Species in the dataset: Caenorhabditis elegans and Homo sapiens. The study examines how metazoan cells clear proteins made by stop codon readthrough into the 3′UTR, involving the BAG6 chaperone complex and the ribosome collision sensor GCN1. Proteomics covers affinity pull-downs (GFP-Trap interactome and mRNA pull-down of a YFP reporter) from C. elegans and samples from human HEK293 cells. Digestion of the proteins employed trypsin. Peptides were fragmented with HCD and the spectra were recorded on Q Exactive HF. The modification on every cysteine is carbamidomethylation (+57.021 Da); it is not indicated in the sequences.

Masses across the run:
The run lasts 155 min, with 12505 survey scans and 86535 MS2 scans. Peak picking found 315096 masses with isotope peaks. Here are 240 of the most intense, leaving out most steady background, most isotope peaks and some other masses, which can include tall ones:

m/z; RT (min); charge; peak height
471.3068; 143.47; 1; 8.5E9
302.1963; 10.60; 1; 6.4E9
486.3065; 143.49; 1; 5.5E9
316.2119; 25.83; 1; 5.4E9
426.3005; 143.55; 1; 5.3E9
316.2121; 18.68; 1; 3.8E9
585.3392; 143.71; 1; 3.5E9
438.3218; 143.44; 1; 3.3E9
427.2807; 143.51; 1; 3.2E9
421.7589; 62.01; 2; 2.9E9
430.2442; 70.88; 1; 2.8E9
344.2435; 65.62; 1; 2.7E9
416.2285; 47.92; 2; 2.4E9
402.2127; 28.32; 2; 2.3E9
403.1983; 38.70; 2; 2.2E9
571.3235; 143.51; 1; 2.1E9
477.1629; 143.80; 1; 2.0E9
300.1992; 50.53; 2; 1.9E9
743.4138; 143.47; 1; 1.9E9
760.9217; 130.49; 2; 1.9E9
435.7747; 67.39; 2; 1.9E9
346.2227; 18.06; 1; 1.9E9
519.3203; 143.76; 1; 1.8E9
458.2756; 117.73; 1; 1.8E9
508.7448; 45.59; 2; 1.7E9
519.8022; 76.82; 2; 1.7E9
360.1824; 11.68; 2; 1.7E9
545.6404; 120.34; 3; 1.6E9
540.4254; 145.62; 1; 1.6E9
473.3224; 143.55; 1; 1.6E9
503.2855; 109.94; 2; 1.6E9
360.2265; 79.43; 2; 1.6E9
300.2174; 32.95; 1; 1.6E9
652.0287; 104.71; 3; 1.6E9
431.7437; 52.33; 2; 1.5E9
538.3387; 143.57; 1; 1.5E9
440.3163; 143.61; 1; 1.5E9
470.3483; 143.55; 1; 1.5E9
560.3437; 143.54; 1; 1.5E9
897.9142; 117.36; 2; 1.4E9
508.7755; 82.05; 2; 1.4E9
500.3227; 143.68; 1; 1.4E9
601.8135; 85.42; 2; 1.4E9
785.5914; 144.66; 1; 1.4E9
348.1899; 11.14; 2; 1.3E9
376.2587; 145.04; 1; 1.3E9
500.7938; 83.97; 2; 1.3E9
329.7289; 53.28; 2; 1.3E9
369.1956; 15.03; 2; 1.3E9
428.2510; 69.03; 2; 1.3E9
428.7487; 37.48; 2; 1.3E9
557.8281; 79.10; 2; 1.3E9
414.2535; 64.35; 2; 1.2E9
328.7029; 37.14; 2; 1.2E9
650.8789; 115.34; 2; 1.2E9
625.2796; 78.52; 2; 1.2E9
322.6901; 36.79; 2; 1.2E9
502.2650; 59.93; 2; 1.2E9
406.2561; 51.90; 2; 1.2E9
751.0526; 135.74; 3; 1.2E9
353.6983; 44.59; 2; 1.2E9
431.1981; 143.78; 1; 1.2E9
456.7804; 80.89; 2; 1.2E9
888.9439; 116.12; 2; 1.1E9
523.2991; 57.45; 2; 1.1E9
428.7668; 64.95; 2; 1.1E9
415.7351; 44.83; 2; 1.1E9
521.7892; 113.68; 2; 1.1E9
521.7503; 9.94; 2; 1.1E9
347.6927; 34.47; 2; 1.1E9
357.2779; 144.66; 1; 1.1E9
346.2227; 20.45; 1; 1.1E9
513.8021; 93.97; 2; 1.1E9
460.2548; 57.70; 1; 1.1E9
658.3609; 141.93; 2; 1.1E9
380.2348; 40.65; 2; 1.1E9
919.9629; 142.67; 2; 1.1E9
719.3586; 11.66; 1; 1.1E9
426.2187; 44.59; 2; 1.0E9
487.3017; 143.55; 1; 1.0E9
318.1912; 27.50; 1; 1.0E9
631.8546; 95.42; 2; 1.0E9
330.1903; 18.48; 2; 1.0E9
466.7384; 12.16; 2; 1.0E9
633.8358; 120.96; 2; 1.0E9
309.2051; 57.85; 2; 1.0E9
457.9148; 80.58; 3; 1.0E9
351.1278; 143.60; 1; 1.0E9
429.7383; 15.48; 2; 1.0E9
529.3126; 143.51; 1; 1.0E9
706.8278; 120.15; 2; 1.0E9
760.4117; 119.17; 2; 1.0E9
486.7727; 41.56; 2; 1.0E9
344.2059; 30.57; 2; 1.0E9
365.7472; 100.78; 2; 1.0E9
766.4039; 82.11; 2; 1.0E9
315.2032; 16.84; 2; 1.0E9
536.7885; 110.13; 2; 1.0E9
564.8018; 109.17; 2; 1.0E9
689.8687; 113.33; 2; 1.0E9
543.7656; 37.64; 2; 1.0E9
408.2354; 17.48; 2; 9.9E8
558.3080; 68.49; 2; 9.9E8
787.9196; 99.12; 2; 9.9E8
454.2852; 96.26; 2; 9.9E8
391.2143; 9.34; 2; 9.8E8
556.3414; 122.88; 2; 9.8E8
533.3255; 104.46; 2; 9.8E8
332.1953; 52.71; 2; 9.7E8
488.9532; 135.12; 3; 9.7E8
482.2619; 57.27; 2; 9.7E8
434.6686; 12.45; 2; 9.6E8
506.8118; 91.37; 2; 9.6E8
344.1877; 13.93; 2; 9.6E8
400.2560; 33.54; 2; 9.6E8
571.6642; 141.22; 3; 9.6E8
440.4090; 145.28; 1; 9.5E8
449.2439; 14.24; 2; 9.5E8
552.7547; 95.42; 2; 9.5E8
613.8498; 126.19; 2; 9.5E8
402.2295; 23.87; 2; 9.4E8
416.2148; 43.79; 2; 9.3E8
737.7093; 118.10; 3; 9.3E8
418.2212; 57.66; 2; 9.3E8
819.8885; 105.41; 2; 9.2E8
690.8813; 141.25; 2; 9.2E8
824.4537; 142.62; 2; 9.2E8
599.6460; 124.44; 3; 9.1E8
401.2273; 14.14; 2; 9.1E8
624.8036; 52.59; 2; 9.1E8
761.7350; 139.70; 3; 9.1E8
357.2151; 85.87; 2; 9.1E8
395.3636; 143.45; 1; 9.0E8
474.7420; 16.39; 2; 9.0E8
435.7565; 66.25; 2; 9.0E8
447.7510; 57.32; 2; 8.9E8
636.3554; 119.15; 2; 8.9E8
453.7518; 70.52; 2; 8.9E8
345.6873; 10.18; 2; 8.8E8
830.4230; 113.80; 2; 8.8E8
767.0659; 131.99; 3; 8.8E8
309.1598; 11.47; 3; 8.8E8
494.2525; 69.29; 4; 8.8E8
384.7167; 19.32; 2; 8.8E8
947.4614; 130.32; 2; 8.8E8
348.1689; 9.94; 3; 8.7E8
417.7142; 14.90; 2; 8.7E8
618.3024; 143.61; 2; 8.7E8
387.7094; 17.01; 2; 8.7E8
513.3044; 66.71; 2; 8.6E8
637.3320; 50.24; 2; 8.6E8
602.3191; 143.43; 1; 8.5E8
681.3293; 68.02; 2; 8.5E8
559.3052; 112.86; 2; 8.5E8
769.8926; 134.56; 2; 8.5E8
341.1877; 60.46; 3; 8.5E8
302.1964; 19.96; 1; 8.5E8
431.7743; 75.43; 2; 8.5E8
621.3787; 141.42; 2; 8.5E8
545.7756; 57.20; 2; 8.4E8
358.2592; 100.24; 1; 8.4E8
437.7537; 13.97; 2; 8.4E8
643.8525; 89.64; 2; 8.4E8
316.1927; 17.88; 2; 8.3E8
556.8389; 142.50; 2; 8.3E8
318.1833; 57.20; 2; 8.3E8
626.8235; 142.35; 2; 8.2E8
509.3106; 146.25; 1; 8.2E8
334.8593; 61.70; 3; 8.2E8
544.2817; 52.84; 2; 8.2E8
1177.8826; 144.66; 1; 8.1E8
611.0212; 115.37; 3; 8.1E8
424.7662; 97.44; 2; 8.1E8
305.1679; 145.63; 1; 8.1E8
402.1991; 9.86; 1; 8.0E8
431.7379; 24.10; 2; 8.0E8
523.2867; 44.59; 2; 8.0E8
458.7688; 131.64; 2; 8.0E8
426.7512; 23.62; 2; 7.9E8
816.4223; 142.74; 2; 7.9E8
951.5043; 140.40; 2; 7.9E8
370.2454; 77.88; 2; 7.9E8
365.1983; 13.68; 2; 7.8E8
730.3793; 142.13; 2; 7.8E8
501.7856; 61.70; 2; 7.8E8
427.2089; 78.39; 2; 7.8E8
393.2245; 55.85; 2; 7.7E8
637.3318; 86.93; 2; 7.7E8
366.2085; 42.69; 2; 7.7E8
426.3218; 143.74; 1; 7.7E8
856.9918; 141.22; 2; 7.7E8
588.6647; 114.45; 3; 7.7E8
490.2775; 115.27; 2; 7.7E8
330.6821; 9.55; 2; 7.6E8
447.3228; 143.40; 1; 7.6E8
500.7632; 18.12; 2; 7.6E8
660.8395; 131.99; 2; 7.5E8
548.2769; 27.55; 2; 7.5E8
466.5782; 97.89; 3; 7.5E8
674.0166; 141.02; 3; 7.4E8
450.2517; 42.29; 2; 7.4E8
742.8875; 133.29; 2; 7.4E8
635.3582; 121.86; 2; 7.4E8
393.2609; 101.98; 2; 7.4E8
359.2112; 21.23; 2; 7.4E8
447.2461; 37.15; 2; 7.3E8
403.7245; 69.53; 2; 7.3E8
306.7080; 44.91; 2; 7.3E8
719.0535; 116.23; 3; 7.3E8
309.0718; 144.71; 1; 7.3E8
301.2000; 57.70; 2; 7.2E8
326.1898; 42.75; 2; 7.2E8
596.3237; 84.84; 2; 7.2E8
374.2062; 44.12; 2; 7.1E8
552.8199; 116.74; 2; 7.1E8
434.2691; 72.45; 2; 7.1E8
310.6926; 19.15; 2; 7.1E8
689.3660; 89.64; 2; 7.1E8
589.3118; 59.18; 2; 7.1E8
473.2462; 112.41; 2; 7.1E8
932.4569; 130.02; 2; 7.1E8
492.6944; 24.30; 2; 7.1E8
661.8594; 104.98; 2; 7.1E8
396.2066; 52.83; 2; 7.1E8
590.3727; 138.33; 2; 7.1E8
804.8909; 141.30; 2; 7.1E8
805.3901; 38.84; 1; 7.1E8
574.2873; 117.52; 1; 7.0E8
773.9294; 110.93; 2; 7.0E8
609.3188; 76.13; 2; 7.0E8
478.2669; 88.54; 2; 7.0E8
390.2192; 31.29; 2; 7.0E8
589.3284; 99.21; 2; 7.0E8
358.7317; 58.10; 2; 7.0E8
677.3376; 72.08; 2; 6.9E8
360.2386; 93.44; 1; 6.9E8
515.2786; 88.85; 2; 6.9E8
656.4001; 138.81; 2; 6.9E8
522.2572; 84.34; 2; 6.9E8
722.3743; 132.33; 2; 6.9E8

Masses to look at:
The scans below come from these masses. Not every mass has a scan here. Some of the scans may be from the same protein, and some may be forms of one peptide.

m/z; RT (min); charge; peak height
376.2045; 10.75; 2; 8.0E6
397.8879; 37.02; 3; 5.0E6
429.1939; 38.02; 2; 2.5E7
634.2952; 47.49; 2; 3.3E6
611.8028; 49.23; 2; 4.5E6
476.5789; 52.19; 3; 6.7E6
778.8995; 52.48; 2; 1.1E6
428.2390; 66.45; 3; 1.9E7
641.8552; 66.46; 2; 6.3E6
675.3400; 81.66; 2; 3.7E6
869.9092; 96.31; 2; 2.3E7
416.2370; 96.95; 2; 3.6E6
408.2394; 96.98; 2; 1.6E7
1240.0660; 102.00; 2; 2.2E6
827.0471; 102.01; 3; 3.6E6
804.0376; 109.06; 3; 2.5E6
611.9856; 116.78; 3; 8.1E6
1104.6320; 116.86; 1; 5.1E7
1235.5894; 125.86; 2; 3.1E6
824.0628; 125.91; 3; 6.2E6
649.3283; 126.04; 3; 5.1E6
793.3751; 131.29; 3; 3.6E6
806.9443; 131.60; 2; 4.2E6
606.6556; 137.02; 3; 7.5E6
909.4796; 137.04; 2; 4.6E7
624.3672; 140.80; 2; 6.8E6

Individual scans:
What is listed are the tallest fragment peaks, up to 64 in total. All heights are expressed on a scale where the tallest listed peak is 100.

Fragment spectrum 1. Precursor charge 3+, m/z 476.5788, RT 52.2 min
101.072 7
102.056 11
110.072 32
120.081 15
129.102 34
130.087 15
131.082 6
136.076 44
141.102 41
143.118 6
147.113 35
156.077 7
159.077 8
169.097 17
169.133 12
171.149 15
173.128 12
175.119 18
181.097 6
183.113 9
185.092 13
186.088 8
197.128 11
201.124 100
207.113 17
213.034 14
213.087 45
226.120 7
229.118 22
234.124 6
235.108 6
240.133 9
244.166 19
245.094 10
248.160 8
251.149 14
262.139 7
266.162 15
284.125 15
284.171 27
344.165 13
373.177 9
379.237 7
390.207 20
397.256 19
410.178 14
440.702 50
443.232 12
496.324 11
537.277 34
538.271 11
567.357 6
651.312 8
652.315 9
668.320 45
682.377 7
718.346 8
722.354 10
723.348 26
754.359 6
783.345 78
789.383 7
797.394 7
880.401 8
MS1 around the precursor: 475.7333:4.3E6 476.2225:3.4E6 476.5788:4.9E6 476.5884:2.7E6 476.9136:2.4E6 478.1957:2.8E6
Peak labels:
* 110.072 = imm. H
* 129.102 = y1-H2O
* 130.087 = y1-NH3
* 147.113 = y1
* 181.097 = b2-CH4SO
* 245.094 = b2
* 266.162 = y2-H2O
* 284.171 = y2
* 344.165 = b3
* 379.237 = b4-CH4SO
* 390.207 = y7-H2O(2+)
* 397.256 = y3
* 443.232 = b4
* 496.324 = y4
* 567.357 = y5
Likeliest peptide: M(+15.99)PVVTSDDAVIHK
P(correct): 0.99
Source protein: Regulator of microtubule dynamics protein 1 (CELE_F33H2.6, O62216)

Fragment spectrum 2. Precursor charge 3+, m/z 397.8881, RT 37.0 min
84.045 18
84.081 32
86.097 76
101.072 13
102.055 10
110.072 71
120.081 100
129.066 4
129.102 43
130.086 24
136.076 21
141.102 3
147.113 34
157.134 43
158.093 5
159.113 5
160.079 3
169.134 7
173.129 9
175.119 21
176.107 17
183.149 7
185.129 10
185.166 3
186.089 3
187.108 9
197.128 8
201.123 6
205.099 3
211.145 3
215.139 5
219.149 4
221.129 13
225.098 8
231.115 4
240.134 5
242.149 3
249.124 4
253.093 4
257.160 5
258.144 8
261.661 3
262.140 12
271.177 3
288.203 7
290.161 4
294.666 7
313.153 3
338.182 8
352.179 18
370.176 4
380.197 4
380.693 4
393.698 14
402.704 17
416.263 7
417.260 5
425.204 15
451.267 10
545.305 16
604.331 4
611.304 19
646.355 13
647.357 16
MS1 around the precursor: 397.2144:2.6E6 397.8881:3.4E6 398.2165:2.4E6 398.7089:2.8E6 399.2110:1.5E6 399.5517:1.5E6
Peak labels:
* 84.045 = imm. Q-NH3
* 84.081 = imm. K-NH3
* 86.097 = imm. L/I
* 101.072 = imm. Q
* 110.072 = imm. H
* 129.102 = y1-H2O
* 130.086 = y1-NH3
* 147.113 = y1
* 225.098 = b2
* 257.160 = y2-H2O
* 258.144 = y2-NH3
* 294.666 = b5(2+)
* 338.182 = b3
* 352.179 = b6(2+)
* 393.698 = b7-H2O(2+)
* 402.704 = b7(2+)
* 451.267 = b4
* 604.331 = y5
Likeliest peptide: HSLLHDTLQK
P(correct): 0.99
Source protein: Dauer abnormal formation protein 25 (daf-25, Q9N3Q8)

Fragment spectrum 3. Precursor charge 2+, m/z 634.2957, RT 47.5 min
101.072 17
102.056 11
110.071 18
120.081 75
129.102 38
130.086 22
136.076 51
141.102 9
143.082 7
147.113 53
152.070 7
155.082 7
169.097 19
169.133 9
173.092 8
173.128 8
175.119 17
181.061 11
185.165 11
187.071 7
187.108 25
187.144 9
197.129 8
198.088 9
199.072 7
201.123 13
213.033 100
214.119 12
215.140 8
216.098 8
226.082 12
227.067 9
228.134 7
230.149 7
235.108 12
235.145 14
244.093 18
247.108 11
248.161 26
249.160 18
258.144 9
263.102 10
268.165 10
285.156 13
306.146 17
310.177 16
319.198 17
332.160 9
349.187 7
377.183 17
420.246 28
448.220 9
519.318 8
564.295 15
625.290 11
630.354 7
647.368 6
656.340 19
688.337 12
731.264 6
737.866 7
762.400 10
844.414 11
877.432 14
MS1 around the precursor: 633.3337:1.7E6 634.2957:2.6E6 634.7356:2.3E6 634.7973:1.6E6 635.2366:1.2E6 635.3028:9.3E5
Peak labels:
* 101.072 = a1
* 120.081 = imm. F
* 129.102 = y1-H2O
* 130.086 = y1-NH3
* 147.113 = y1
* 216.098 = a2
* 226.082 = b2-H2O
* 227.067 = b2-NH3
* 230.149 = y2-H2O
* 244.093 = b2
* 248.161 = y2
* 319.198 = y3
* 420.246 = y4
* 519.318 = y5
* 625.290 = precursor-H2O(2+)
* 647.368 = y6
* 731.264 = b6-H2O
* 762.400 = y7
* 877.432 = y8
Likeliest peptide: QDFDDQVTATK
P(correct): 0.99
Source protein: CUB-like domain-containing protein (CELE_ZK896.4, Q9XUA9)

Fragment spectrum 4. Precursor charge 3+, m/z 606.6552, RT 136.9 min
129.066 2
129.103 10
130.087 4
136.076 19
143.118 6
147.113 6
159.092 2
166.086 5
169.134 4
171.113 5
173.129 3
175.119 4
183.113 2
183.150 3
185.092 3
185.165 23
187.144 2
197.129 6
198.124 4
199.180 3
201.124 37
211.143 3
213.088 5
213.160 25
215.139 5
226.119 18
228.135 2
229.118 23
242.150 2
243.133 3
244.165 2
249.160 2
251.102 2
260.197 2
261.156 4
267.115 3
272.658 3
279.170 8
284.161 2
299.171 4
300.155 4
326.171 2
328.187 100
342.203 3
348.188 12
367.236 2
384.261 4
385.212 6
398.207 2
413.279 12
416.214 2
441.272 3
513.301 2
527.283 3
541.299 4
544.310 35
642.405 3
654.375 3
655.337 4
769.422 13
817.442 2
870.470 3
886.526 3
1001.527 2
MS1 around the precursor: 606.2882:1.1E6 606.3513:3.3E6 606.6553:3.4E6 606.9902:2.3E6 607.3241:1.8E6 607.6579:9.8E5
Peak labels:
* 129.066 = b2
* 129.103 = y1-H2O
* 130.087 = y1-NH3
* 136.076 = imm. Y
* 147.113 = y1
* 166.086 = y3-NH3(2+)
* 228.135 = internal-GLG
* 242.150 = b3
* 261.156 = y2
* 272.658 = y5(2+)
* 284.161 = internal-PVS
* 299.171 = b4
* 300.155 = internal-GIE
* 348.188 = y3
* 385.212 = y7(2+)
* 398.207 = internal-PVSN
* 513.301 = a6
* 527.283 = y5-NH3
* 541.299 = b6
* 544.310 = y5
* 655.337 = y6-NH3
* 769.422 = y7
* 817.442 = b8
* 870.470 = y8
Likeliest peptide: AGLGIEIYMTPQPVSNK
P(correct): 0.99
Source protein: Lysozyme-like protein 7 (lys-7, O16202)

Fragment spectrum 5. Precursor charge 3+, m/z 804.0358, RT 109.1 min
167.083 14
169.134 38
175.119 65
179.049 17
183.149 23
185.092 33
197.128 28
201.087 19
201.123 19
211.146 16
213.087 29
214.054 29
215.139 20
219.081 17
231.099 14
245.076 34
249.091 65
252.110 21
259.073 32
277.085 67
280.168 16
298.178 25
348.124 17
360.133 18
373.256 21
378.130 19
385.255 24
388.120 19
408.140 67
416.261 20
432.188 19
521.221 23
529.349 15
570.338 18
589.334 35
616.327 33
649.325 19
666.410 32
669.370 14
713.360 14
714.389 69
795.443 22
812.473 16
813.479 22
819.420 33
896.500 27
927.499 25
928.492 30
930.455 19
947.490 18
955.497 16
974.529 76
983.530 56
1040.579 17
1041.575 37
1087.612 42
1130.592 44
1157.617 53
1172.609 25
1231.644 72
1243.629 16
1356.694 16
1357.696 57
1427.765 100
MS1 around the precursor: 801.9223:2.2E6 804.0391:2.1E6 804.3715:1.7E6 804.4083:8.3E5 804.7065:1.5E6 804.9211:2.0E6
Peak labels:
* 175.119 = y1
* 213.087 = b2-CH4SO
* 249.091 = a2
* 259.073 = b2-H2O
* 277.085 = b2
* 280.168 = internal-PVT-H2O
* 298.178 = internal-PVT
* 348.124 = internal-EM(+15.99)A
* 378.130 = b3
* 416.261 = y3
* 529.349 = y4
* 616.327 = y10(2+)
* 666.410 = y5
* 714.389 = y12(2+)
* 795.443 = y6
* 896.500 = y7
* 983.530 = y8
* 1130.592 = y9
* 1231.644 = y10
* 1427.765 = y12
Likeliest peptide: M(+15.99)ETEEM(+15.99)AEPVTFSTEHLLQR
P(correct): 0.99
Source protein: COP9 signalosome complex subunit 6 (csn-6, Q95PZ0)

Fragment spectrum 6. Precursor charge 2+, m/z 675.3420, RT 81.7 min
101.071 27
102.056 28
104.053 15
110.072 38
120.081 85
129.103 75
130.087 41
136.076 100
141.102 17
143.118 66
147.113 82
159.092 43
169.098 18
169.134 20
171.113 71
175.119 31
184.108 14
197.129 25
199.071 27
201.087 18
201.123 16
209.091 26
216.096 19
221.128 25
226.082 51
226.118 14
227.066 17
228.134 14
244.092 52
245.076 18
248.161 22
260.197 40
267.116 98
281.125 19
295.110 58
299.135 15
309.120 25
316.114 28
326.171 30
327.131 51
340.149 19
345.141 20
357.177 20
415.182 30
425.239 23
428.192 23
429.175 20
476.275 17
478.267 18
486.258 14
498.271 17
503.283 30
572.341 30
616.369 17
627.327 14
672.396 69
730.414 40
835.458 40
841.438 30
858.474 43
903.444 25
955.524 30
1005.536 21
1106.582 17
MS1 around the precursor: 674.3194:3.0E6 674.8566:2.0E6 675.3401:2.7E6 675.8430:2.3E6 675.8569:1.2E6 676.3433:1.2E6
Peak labels:
* 101.071 = imm. Q
* 102.056 = a1
* 120.081 = imm. F
* 129.103 = y1-H2O
* 130.087 = y1-NH3
* 147.113 = y1
* 216.096 = a2
* 226.082 = b2-H2O
* 227.066 = b2-NH3
* 244.092 = b2
* 260.197 = y2
* 327.131 = b3-H2O
* 345.141 = b3
* 357.177 = internal-LNE
* 486.258 = y4-NH3
* 503.283 = y4
* 616.369 = y5
* 730.414 = y6
* 841.438 = y7-NH3
* 858.474 = y7
* 1005.536 = y8
* 1106.582 = y9
Likeliest peptide: ENTFQNLNEIK
P(correct): 0.99
Source protein: WD repeat-containing protein 74 (CELE_T06E6.1, O45757)

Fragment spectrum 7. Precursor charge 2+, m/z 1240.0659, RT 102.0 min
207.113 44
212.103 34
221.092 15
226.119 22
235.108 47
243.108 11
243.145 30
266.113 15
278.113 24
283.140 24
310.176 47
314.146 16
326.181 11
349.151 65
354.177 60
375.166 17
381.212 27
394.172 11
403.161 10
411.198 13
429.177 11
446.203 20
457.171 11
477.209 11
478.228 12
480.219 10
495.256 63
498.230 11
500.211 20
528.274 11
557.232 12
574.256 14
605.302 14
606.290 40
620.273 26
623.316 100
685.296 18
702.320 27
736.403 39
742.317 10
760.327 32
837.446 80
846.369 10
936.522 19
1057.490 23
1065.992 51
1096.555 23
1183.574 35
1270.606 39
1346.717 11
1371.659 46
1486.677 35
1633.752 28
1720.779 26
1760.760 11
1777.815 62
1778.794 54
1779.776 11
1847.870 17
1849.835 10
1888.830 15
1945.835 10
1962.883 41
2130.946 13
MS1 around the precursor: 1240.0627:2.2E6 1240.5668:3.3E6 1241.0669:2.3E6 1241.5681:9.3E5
Peak labels:
* 207.113 = a2
* 212.103 = internal-NP
* 226.119 = internal-PAG
* 235.108 = b2
* 243.108 = internal-QN
* 278.113 = internal-YN
* 283.140 = internal-NPA
* 310.176 = y2
* 314.146 = internal-QNA
* 349.151 = b3
* 354.177 = internal-PAGQ
* 375.166 = internal-YNP
* 381.212 = y3
* 411.198 = internal-PAGQG
* 429.177 = b4-NH3
* 446.203 = b4
* 477.209 = internal-QNAY
* 478.228 = y4-NH3
* 495.256 = y4
* 498.230 = internal-PAGQGS
* 500.211 = b5-NH3
* 557.232 = b6-NH3
* 574.256 = b6
* 606.290 = y5-NH3
* 623.316 = y5
* 685.296 = b7-NH3
* 702.320 = b7
* 736.403 = y6
* 742.317 = b8-NH3
* 837.446 = y7
* 846.369 = b9
* 936.522 = y8
* 1057.490 = y20-NH3(2+)
* 1065.992 = y20(2+)
* 1096.555 = y9
* 1183.574 = y10
* 1270.606 = y11
* 1371.659 = y12
* 1486.677 = y13
* 1633.752 = y14
* 1720.779 = y15
* 1760.760 = y16-NH3
* 1777.815 = y16
* 1888.830 = y17-NH3
* 1945.835 = y18-NH3
* 1962.883 = y18
* 2130.946 = y20
Likeliest peptide: AYNPAGQGSFDTSSCVTIQNAYK
P(correct): 0.99
Source protein: Lysozyme-like protein 7 (lys-7, O16202)

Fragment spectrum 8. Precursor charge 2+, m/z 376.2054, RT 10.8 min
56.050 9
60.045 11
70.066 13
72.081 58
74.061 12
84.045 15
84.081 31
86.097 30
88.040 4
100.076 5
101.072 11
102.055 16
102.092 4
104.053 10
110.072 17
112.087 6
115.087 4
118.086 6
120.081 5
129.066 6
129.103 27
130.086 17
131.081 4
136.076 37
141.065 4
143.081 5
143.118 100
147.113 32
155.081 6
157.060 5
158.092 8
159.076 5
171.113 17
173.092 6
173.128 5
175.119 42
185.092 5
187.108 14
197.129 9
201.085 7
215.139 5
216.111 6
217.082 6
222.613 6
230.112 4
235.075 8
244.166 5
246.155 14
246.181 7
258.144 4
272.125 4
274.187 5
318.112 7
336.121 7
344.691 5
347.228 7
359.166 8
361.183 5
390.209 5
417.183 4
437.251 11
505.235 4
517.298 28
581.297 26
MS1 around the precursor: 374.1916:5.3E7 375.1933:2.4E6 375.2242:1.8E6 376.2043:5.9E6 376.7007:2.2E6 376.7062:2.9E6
Peak labels:
* 60.045 = imm. S
* 72.081 = imm. V
* 74.061 = imm. T
* 84.081 = imm. K-NH3
* 104.053 = imm. M
* 129.103 = y1-H2O
* 130.086 = y1-NH3
* 143.118 = a2
* 147.113 = y1
* 171.113 = b2
* 246.181 = y2
* 258.144 = b3
* 318.112 = internal-SM(+15.99)T-H2O
* 336.121 = internal-SM(+15.99)T
* 347.228 = y3
* 517.298 = y5-CH4SO
* 581.297 = y5
Likeliest peptide: AVSM(+15.99)TVK
P(correct): 0.95
Source protein: Probable small nuclear ribonucleoprotein Sm D1 (snr-3, Q10013)

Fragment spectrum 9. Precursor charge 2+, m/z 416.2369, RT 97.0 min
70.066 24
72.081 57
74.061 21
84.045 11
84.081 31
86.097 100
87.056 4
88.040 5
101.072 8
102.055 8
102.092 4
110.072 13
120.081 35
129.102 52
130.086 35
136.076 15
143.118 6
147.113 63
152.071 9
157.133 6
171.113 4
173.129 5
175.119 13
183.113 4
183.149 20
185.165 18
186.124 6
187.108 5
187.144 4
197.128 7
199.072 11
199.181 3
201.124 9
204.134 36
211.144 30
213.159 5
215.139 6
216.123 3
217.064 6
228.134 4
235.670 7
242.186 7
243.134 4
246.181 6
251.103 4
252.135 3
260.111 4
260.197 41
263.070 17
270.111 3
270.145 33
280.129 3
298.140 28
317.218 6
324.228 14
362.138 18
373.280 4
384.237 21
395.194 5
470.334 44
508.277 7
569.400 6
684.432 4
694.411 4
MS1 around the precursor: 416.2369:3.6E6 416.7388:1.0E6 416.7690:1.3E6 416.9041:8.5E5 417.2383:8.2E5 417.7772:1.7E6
Peak labels:
* 70.066 = imm. P
* 72.081 = imm. V
* 84.081 = imm. K-NH3
* 86.097 = imm. L/I
* 88.040 = imm. D
* 129.102 = y1-H2O
* 130.086 = y1-NH3
* 147.113 = y1
* 183.149 = internal-PI-CO
* 197.128 = internal-VP
* 199.072 = b2-CH4SO
* 211.144 = internal-PI
* 235.670 = y4(2+)
* 242.186 = y2-H2O
* 260.197 = y2
* 263.070 = b2
* 298.140 = b3-CH4SO
* 324.228 = internal-PIL
* 362.138 = b3
* 373.280 = y3
* 384.237 = precursor-CH4SO(2+)
* 395.194 = b4-CH4SO
* 470.334 = y4
* 508.277 = b5-CH4SO
* 569.400 = y5
* 684.432 = y6
Likeliest peptide: M(+15.99)DVPILK
P(correct): 0.99
Source protein: Antibacterial factor-related peptide 2 (abf-2, G5EC68)

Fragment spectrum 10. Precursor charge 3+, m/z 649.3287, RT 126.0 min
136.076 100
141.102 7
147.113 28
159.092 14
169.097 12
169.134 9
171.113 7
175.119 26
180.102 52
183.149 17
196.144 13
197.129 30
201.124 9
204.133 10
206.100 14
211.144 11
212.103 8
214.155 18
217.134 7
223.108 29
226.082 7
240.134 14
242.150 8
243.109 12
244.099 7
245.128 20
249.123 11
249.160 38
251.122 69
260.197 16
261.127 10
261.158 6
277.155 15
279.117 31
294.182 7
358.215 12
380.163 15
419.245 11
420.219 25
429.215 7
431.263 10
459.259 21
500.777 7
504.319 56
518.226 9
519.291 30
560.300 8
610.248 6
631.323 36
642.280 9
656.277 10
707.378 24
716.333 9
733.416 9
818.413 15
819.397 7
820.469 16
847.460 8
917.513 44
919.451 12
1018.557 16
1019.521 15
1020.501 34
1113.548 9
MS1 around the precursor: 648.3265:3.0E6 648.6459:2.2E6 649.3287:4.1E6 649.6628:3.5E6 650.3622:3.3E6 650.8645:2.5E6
Peak labels:
* 136.076 = imm. Y
* 147.113 = y1
* 204.133 = y3(2+)
* 214.155 = a2
* 242.150 = b2
* 260.197 = y2
* 358.215 = internal-IPF
* 504.319 = y4
* 656.277 = b11-H2O(2+)
* 716.333 = b6-H2O
Likeliest peptide: QLSYNQVEDDHIPFLK
P(correct): 0.90
Source protein: Glutaminyl-peptide cyclotransferase (CELE_H27A22.1, G5EBT9)
Further peaks fit a co-eluting peptide: LM(+15.99)PAAYDDGFNTLVSASR, 3+, precursor 648.64. Ions: y1 175.119, b2 261.127, y4 420.219, b4 429.215, y5 519.291, y7 733.416, y8 847.460

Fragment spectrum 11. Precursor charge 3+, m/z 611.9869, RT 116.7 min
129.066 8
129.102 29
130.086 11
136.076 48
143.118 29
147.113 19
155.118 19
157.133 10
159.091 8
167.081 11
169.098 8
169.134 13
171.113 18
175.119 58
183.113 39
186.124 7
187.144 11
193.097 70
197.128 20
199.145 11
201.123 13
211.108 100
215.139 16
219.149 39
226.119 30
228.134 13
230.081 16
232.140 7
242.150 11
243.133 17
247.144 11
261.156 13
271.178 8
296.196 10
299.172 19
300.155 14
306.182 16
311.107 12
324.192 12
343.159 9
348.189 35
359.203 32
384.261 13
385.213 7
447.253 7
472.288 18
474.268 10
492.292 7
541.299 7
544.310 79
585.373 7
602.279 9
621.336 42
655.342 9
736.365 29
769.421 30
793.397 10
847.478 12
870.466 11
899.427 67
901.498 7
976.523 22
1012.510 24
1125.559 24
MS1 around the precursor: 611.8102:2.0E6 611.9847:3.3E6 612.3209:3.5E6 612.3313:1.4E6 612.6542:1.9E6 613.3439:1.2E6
Against scan 4, this peptide measures about 16.00 Da heavier. Recurring here: that scan's b6, y1, y2, y3, y5, y7, y7(2+) and y8.
Peak labels:
* 129.066 = b2
* 129.102 = y1-H2O
* 130.086 = y1-NH3
* 136.076 = imm. Y
* 147.113 = y1
* 228.134 = internal-GLG
* 242.150 = b3
* 261.156 = y2
* 271.178 = a4
* 299.172 = b4
* 300.155 = internal-GIE
* 348.189 = y3
* 385.213 = y7(2+)
* 447.253 = y4
* 541.299 = b6
* 544.310 = y5
* 655.342 = y6-NH3
* 769.421 = y7
* 870.466 = y8
Likeliest peptide: AGLGIEIYM(+15.99)TPQPVSNK
P(correct): 0.99
Source protein: Lysozyme-like protein 7 (lys-7, O16202)

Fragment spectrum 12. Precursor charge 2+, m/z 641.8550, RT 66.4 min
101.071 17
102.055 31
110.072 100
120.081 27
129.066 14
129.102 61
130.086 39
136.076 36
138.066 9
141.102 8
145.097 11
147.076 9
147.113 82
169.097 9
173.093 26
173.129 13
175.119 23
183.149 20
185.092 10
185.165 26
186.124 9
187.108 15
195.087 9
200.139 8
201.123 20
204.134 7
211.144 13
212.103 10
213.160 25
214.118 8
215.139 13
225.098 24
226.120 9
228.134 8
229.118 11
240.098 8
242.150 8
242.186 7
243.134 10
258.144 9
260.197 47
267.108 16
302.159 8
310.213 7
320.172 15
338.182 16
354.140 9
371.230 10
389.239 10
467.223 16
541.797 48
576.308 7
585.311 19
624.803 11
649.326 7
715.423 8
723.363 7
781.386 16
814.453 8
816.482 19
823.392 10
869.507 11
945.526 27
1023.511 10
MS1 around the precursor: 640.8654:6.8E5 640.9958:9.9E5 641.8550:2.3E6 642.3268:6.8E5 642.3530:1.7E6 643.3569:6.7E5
Peak labels:
* 102.055 = imm. E
* 110.072 = imm. H
* 129.102 = y1-H2O
* 130.086 = y1-NH3
* 147.113 = y1
* 173.129 = a2
* 186.124 = internal-VN-CO
* 200.139 = internal-NI-CO
* 201.123 = b2
* 214.118 = internal-VN
* 215.139 = internal-IE-CO
* 225.098 = internal-SH
* 228.134 = internal-NI
* 242.186 = y2-H2O
* 243.134 = internal-IE
* 260.197 = y2
* 267.108 = internal-HE
* 320.172 = b3-H2O
* 338.182 = b3
* 354.140 = internal-SHE
* 371.230 = y3-H2O
* 389.239 = y3
* 467.223 = b4
* 541.797 = y9(2+)
* 576.308 = y10-H2O(2+)
* 585.311 = y10(2+)
* 649.326 = b6-H2O
* 781.386 = b7
* 816.482 = y7
* 945.526 = y8
* 1023.511 = b9
Likeliest peptide: LSHETVNIELK
P(correct): 0.99
Source protein: Probable small nuclear ribonucleoprotein Sm D1 (snr-3, Q10013)

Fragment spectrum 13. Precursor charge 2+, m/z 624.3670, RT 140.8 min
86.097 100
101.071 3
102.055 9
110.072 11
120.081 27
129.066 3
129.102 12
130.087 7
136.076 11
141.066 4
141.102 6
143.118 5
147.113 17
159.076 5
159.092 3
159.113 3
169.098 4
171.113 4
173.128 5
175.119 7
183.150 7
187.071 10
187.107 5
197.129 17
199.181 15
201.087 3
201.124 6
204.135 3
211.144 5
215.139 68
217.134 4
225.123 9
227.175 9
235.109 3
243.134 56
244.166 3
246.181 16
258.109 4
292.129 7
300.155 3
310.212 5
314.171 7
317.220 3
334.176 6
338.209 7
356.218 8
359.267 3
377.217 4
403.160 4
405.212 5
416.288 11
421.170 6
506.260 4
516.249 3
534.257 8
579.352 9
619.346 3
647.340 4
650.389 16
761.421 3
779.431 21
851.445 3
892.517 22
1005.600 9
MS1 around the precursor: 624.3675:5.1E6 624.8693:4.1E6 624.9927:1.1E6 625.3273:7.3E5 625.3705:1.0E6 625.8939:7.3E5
Peak labels:
* 86.097 = imm. L/I
* 102.055 = a1
* 129.102 = y1-H2O
* 130.087 = y1-NH3
* 136.076 = imm. Y
* 143.118 = internal-GI-CO
* 147.113 = y1
* 171.113 = internal-GI
* 199.181 = internal-LI-CO
* 201.087 = internal-EA
* 215.139 = a2
* 225.123 = b2-H2O
* 227.175 = internal-LI
* 235.109 = internal-AY
* 243.134 = b2
* 246.181 = y2
* 292.129 = internal-AYG
* 314.171 = internal-LEA
* 334.176 = internal-YGI
* 338.209 = b3-H2O
* 356.218 = b3
* 359.267 = y3
* 405.212 = internal-AYGI
* 416.288 = y4
* 421.170 = internal-EAYG
* 579.352 = y5
* 650.389 = y6
* 761.421 = y7-H2O
* 779.431 = y7
* 892.517 = y8
* 1005.600 = y9
Likeliest peptide: ELILEAYGIVK
P(correct): 0.99
Source protein: Regulator of microtubule dynamics protein 1 (CELE_F33H2.6, O62216)

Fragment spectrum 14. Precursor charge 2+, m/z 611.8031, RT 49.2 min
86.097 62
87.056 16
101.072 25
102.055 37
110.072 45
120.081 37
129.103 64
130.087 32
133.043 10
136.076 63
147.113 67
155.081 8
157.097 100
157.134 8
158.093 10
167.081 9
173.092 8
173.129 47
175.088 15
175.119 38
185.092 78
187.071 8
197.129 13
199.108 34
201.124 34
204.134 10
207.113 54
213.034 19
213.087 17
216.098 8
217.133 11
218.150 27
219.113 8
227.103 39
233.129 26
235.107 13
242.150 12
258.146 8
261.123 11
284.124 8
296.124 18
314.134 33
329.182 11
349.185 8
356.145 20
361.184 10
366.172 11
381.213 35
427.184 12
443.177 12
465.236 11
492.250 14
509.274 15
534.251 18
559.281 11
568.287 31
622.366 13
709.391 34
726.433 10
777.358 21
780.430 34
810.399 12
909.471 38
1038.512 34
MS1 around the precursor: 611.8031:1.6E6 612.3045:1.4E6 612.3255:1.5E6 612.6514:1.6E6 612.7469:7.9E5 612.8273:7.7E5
Peak labels:
* 86.097 = imm. L/I
* 101.072 = imm. Q
* 102.055 = imm. E
* 129.103 = y1-H2O
* 130.087 = y1-NH3
* 136.076 = imm. Y
* 147.113 = y1
* 157.097 = a2
* 167.081 = b2-H2O
* 185.092 = b2
* 199.108 = internal-PE-CO
* 201.124 = y2-NH3
* 207.113 = internal-YA-CO
* 218.150 = y2
* 227.103 = internal-PE
* 235.107 = internal-YA
* 242.150 = internal-LQ
* 296.124 = b3-H2O
* 314.134 = b3
* 329.182 = internal-SLQ
* 356.145 = internal-PEE
* 381.213 = y3
* 427.184 = internal-PEEA
* 443.177 = b4
* 492.250 = y4-NH3
* 509.274 = y4
* 559.281 = y10-H2O(2+)
* 568.287 = y10(2+)
* 709.391 = y6
* 780.430 = y7
* 909.471 = y8
* 1038.512 = y9
Likeliest peptide: SPEEASLQYAK
P(correct): 0.99
Source protein: Dauer abnormal formation protein 25 (daf-25, Q9N3Q8)

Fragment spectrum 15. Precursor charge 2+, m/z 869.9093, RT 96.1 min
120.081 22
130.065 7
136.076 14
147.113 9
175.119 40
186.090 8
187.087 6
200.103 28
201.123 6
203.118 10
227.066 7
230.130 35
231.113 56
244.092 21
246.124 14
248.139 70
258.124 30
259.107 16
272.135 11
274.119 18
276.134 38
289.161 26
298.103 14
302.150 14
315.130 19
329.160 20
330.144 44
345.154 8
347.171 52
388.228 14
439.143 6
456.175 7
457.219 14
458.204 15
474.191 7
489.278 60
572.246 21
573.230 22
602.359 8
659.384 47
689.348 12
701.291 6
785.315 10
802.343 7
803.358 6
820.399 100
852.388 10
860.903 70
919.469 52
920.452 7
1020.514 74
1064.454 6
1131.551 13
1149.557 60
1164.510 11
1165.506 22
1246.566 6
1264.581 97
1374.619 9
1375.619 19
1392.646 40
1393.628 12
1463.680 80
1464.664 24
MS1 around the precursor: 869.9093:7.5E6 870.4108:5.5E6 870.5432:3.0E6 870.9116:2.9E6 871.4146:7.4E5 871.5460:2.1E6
Peak labels: -
Likeliest peptide: unknown

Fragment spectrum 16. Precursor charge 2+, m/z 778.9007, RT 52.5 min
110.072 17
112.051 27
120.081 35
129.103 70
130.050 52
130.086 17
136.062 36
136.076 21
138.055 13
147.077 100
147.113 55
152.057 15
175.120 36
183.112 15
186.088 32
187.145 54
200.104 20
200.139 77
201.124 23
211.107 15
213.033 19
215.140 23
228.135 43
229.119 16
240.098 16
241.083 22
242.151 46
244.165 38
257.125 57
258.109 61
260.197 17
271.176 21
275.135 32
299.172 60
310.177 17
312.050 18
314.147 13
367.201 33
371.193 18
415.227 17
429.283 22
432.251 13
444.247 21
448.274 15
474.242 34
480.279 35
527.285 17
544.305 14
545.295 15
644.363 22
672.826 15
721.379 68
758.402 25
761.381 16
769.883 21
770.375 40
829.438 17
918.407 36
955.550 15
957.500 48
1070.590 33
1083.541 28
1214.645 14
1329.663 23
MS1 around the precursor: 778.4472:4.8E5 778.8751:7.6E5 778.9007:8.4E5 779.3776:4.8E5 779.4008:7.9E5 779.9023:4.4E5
Peak labels:
* 129.103 = y1-H2O
* 130.086 = y1-NH3
* 147.113 = y1
* 200.139 = a2
* 211.107 = b2-NH3
* 228.135 = b2
* 244.165 = y2
* 299.172 = internal-GQL
* 429.283 = y4
* 527.285 = y5-NH3
* 544.305 = y5
* 769.883 = precursor-H2O(2+)
* 770.375 = precursor-NH3(2+)
* 955.550 = y9
* 1070.590 = y10
* 1214.645 = y12
* 1329.663 = y13
Likeliest peptide: NLDSGN(+0.98)GQLIDGKPK
P(correct): 0.95
Source protein: Regulator of microtubule dynamics protein 1 (CELE_F33H2.6, O62216)

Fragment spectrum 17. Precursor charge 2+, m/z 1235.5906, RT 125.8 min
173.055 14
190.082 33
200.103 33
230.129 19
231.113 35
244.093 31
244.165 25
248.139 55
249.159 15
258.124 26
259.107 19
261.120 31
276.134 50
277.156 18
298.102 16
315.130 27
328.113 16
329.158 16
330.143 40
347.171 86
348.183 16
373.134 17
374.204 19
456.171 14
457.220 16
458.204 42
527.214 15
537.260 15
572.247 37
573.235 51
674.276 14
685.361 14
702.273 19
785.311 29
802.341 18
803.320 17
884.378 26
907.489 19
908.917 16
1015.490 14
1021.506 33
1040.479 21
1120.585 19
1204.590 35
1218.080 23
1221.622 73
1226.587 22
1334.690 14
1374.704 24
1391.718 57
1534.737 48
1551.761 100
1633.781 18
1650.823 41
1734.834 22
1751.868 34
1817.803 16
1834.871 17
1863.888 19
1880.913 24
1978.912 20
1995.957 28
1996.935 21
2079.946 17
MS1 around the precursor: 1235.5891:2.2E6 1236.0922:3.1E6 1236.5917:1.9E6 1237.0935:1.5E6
Peak labels:
* 173.055 = y2-NH3
* 190.082 = y2
* 200.103 = internal-AQ
* 244.093 = y3-NH3
* 248.139 = a2
* 249.159 = internal-YL-CO
* 258.124 = b2-H2O
* 259.107 = b2-NH3
* 261.120 = y3
* 276.134 = b2
* 277.156 = internal-YL
* 315.130 = internal-AQD
* 329.158 = b3-H2O
* 330.143 = b3-NH3
* 347.171 = b3
* 373.134 = internal-QDE
* 374.204 = y4
* 457.220 = b4-H2O
* 458.204 = b4-NH3
* 537.260 = y5
* 572.247 = b5-H2O
* 573.235 = b5-NH3
* 702.273 = b6-NH3
* 802.341 = b7-H2O
* 803.320 = b7-NH3
* 908.917 = b16-H2O(2+)
* 1021.506 = y9
* 1040.479 = b18-NH3(2+)
* 1120.585 = y10
* 1204.590 = y11-NH3
* 1221.622 = y11
* 1226.587 = precursor-H2O(2+)
* 1334.690 = y12
* 1374.704 = y13-NH3
* 1391.718 = y13
* 1534.737 = y14-NH3
* 1551.761 = y14
* 1633.781 = y15-NH3
* 1650.823 = y15
* 1734.834 = y16-NH3
* 1751.868 = y16
* 1817.803 = b16-NH3
* 1863.888 = y17-NH3
* 1880.913 = y17
* 1978.912 = y18-NH3
* 1995.957 = y18
* 2079.946 = b18-NH3
Likeliest peptide: QFAQDETVCGITVNRDVYLAGN
P(correct): 0.99
Source protein: Lysozyme-like protein 7 (lys-7, O16202)

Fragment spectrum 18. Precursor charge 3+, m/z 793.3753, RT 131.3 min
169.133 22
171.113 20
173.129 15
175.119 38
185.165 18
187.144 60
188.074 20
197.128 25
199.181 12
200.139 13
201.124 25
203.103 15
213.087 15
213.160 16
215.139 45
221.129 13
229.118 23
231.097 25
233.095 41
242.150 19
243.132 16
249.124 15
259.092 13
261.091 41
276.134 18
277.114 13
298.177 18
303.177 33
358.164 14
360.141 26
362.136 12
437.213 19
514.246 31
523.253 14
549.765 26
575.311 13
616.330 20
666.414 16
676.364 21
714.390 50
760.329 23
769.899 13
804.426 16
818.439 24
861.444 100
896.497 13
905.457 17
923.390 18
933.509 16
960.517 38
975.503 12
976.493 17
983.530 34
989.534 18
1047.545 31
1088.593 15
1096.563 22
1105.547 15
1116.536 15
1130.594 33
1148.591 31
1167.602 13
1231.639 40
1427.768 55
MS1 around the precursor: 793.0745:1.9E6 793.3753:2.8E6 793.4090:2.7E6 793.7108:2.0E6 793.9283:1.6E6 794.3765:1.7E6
Compared with scan 5, this peptide measures about 31.98 Da lighter. Recurring here: scan 5's y5, y7, y8, y9, y10, y10(2+), y12 and y12(2+).
Peak labels:
* 175.119 = y1
* 233.095 = a2
* 261.091 = b2
* 298.177 = internal-PVT
* 303.177 = y2
* 360.141 = internal-ETE
* 362.136 = b3
* 616.330 = y10(2+)
* 666.414 = y5
* 714.390 = y12(2+)
* 769.899 = y13-H2O(2+)
* 896.497 = y7
* 983.530 = y8
* 1130.594 = y9
* 1231.639 = y10
* 1427.768 = y12
Likeliest peptide: METEEMAEPVTFSTEHLLQR
P(correct): 0.99
Source protein: COP9 signalosome complex subunit 6 (csn-6, Q95PZ0)

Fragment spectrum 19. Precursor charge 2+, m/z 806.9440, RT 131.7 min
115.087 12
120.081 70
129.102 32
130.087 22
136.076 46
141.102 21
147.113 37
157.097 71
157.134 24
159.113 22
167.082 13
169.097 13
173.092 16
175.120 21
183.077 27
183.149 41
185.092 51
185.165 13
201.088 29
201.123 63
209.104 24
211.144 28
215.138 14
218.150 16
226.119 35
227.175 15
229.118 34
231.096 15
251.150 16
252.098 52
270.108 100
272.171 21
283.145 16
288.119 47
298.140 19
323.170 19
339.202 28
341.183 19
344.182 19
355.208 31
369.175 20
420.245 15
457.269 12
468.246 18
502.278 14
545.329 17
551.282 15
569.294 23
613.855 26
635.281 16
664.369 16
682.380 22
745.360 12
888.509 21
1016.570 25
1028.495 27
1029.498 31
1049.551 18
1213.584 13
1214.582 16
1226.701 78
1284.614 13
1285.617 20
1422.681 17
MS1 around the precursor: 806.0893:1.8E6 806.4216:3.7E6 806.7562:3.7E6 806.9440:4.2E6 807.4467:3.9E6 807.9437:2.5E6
Peak labels:
* 129.102 = y1-H2O
* 130.087 = y1-NH3
* 147.113 = y1
* 173.092 = a2
* 183.077 = b2-H2O
* 201.088 = b2
* 270.108 = b3-H2O
* 288.119 = b3
* 339.202 = internal-PLQ
* 344.182 = internal-ETI
* 369.175 = b4-H2O
* 468.246 = internal-PLQE
* 545.329 = y5
* 569.294 = internal-PLQET
* 613.855 = y11(2+)
* 682.380 = internal-PLQETI
* 888.509 = y8
* 1016.570 = y9
* 1226.701 = y11
Likeliest peptide: EASVPLQETIVEAVK
P(correct): 0.98
Source protein: Major sperm protein (hpo-28, Q10956)
Further peaks fit a co-eluting peptide: SPQTEIILLHAGQPWNEFHAK, 3+, precursor 806.09. Ions: b2 185.092, y2 218.150, y3 355.208, y4 502.278, y6 745.360, y8 1028.495, y10 1213.584, y11 1284.614

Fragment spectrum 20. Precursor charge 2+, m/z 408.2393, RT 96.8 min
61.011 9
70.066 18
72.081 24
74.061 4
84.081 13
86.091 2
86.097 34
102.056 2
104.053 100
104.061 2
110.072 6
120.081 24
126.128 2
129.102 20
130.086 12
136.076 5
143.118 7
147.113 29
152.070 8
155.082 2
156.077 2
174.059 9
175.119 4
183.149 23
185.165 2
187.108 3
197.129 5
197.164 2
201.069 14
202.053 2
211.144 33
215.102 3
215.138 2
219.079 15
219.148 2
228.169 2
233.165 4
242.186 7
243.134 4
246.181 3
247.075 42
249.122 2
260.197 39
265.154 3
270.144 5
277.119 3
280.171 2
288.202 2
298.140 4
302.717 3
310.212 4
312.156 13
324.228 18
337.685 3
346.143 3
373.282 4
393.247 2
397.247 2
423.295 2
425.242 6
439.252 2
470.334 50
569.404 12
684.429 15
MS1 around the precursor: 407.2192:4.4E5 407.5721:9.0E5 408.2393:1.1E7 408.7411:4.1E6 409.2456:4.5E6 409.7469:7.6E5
Compared with scan 9, this peptide measures about 16.00 Da lighter. Recurring here: that scan's y1, y2, y3, y4, y5 and y6. Moved by the same mass: that scan's b2 to 247.075, b3 to 346.143.
Peak labels:
* 70.066 = imm. P
* 72.081 = imm. V
* 84.081 = imm. K-NH3
* 86.097 = imm. L/I
* 104.053 = imm. M
* 129.102 = y1-H2O
* 130.086 = y1-NH3
* 147.113 = y1
* 183.149 = internal-PI-CO
* 187.108 = internal-DV-CO
* 197.129 = internal-VP
* 211.144 = internal-PI
* 215.102 = internal-DV
* 219.079 = a2
* 242.186 = y2-H2O
* 247.075 = b2
* 260.197 = y2
* 310.212 = internal-VPI
* 312.156 = internal-DVP
* 324.228 = internal-PIL
* 346.143 = b3
* 373.282 = y3
* 423.295 = internal-VPIL
* 425.242 = internal-DVPI
* 470.334 = y4
* 569.404 = y5
* 684.429 = y6
Likeliest peptide: MDVPILK
P(correct): 0.99
Source protein: Antibacterial factor-related peptide 2 (abf-2, G5EC68)

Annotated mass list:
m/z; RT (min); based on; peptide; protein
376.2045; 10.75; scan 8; AVSM(+15.99)TVK; snr-3
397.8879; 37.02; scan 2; HSLLHDTLQK; daf-25
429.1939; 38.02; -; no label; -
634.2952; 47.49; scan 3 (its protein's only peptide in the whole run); QDFDDQVTATK; CUB-like domain-containing protein (Q9XUA9) (rests on one peptide)
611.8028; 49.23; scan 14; SPEEASLQYAK; daf-25
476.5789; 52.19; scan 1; M(+15.99)PVVTSDDAVIHK; Regulator of microtubule dynamics protein 1 (O62216)
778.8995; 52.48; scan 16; NLDSGN(+0.98)GQLIDGKPK; Regulator of microtubule dynamics protein 1 (O62216)
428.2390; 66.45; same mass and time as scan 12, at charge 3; LSHETVNIELK; snr-3
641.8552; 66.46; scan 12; LSHETVNIELK; snr-3
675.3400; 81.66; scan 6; ENTFQNLNEIK; WD repeat-containing protein 74 (O45757)
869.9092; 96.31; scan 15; no label; -
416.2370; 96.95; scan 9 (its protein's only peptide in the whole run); M(+15.99)DVPILK; abf-2 (rests on one peptide)
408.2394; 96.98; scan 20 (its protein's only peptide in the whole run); MDVPILK; abf-2 (rests on one peptide)
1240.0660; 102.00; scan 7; AYNPAGQGSFDTSSCVTIQNAYK; lys-7
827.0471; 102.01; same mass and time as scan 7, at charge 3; AYNPAGQGSFDTSSCVTIQNAYK; lys-7
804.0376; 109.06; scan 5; M(+15.99)ETEEM(+15.99)AEPVTFSTEHLLQR; csn-6
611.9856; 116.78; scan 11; AGLGIEIYM(+15.99)TPQPVSNK; lys-7
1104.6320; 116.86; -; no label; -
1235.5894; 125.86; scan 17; QFAQDETVCGITVNRDVYLAGN; lys-7
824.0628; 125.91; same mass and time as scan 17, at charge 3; QFAQDETVCGITVNRDVYLAGN; lys-7
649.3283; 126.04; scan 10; QLSYNQVEDDHIPFLK; Glutaminyl-peptide cyclotransferase (G5EBT9)
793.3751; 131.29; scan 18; METEEMAEPVTFSTEHLLQR; csn-6
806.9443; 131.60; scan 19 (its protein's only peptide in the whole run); EASVPLQETIVEAVK; hpo-28 (rests on one peptide)
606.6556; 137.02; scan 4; AGLGIEIYMTPQPVSNK; lys-7
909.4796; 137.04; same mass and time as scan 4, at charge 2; AGLGIEIYMTPQPVSNK; lys-7
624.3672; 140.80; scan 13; ELILEAYGIVK; Regulator of microtubule dynamics protein 1 (O62216)

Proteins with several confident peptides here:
- Scans 1, 13 and 16: 3 peptides of Regulator of microtubule dynamics protein 1 (CELE_F33H2.6, O62216). These scans cover residues 49-63, 122-132 and 272-284 of its 301 residues.
- Scans 2 and 14: 2 peptides of Dauer abnormal formation protein 25 (daf-25, Q9N3Q8). These scans cover residues 239-249 and 279-288 of its 388 residues.
- Scans 4, 7, 11 and 17: 3 peptides of Lysozyme-like protein 7 (lys-7, O16202). These scans cover residues 83-122 and 239-260 of its 283 residues.
- Scans 8 and 12: 2 peptides of Probable small nuclear ribonucleoprotein Sm D1 (snr-3, Q10013). These scans cover residues 10-20 and 42-48 of its 126 residues.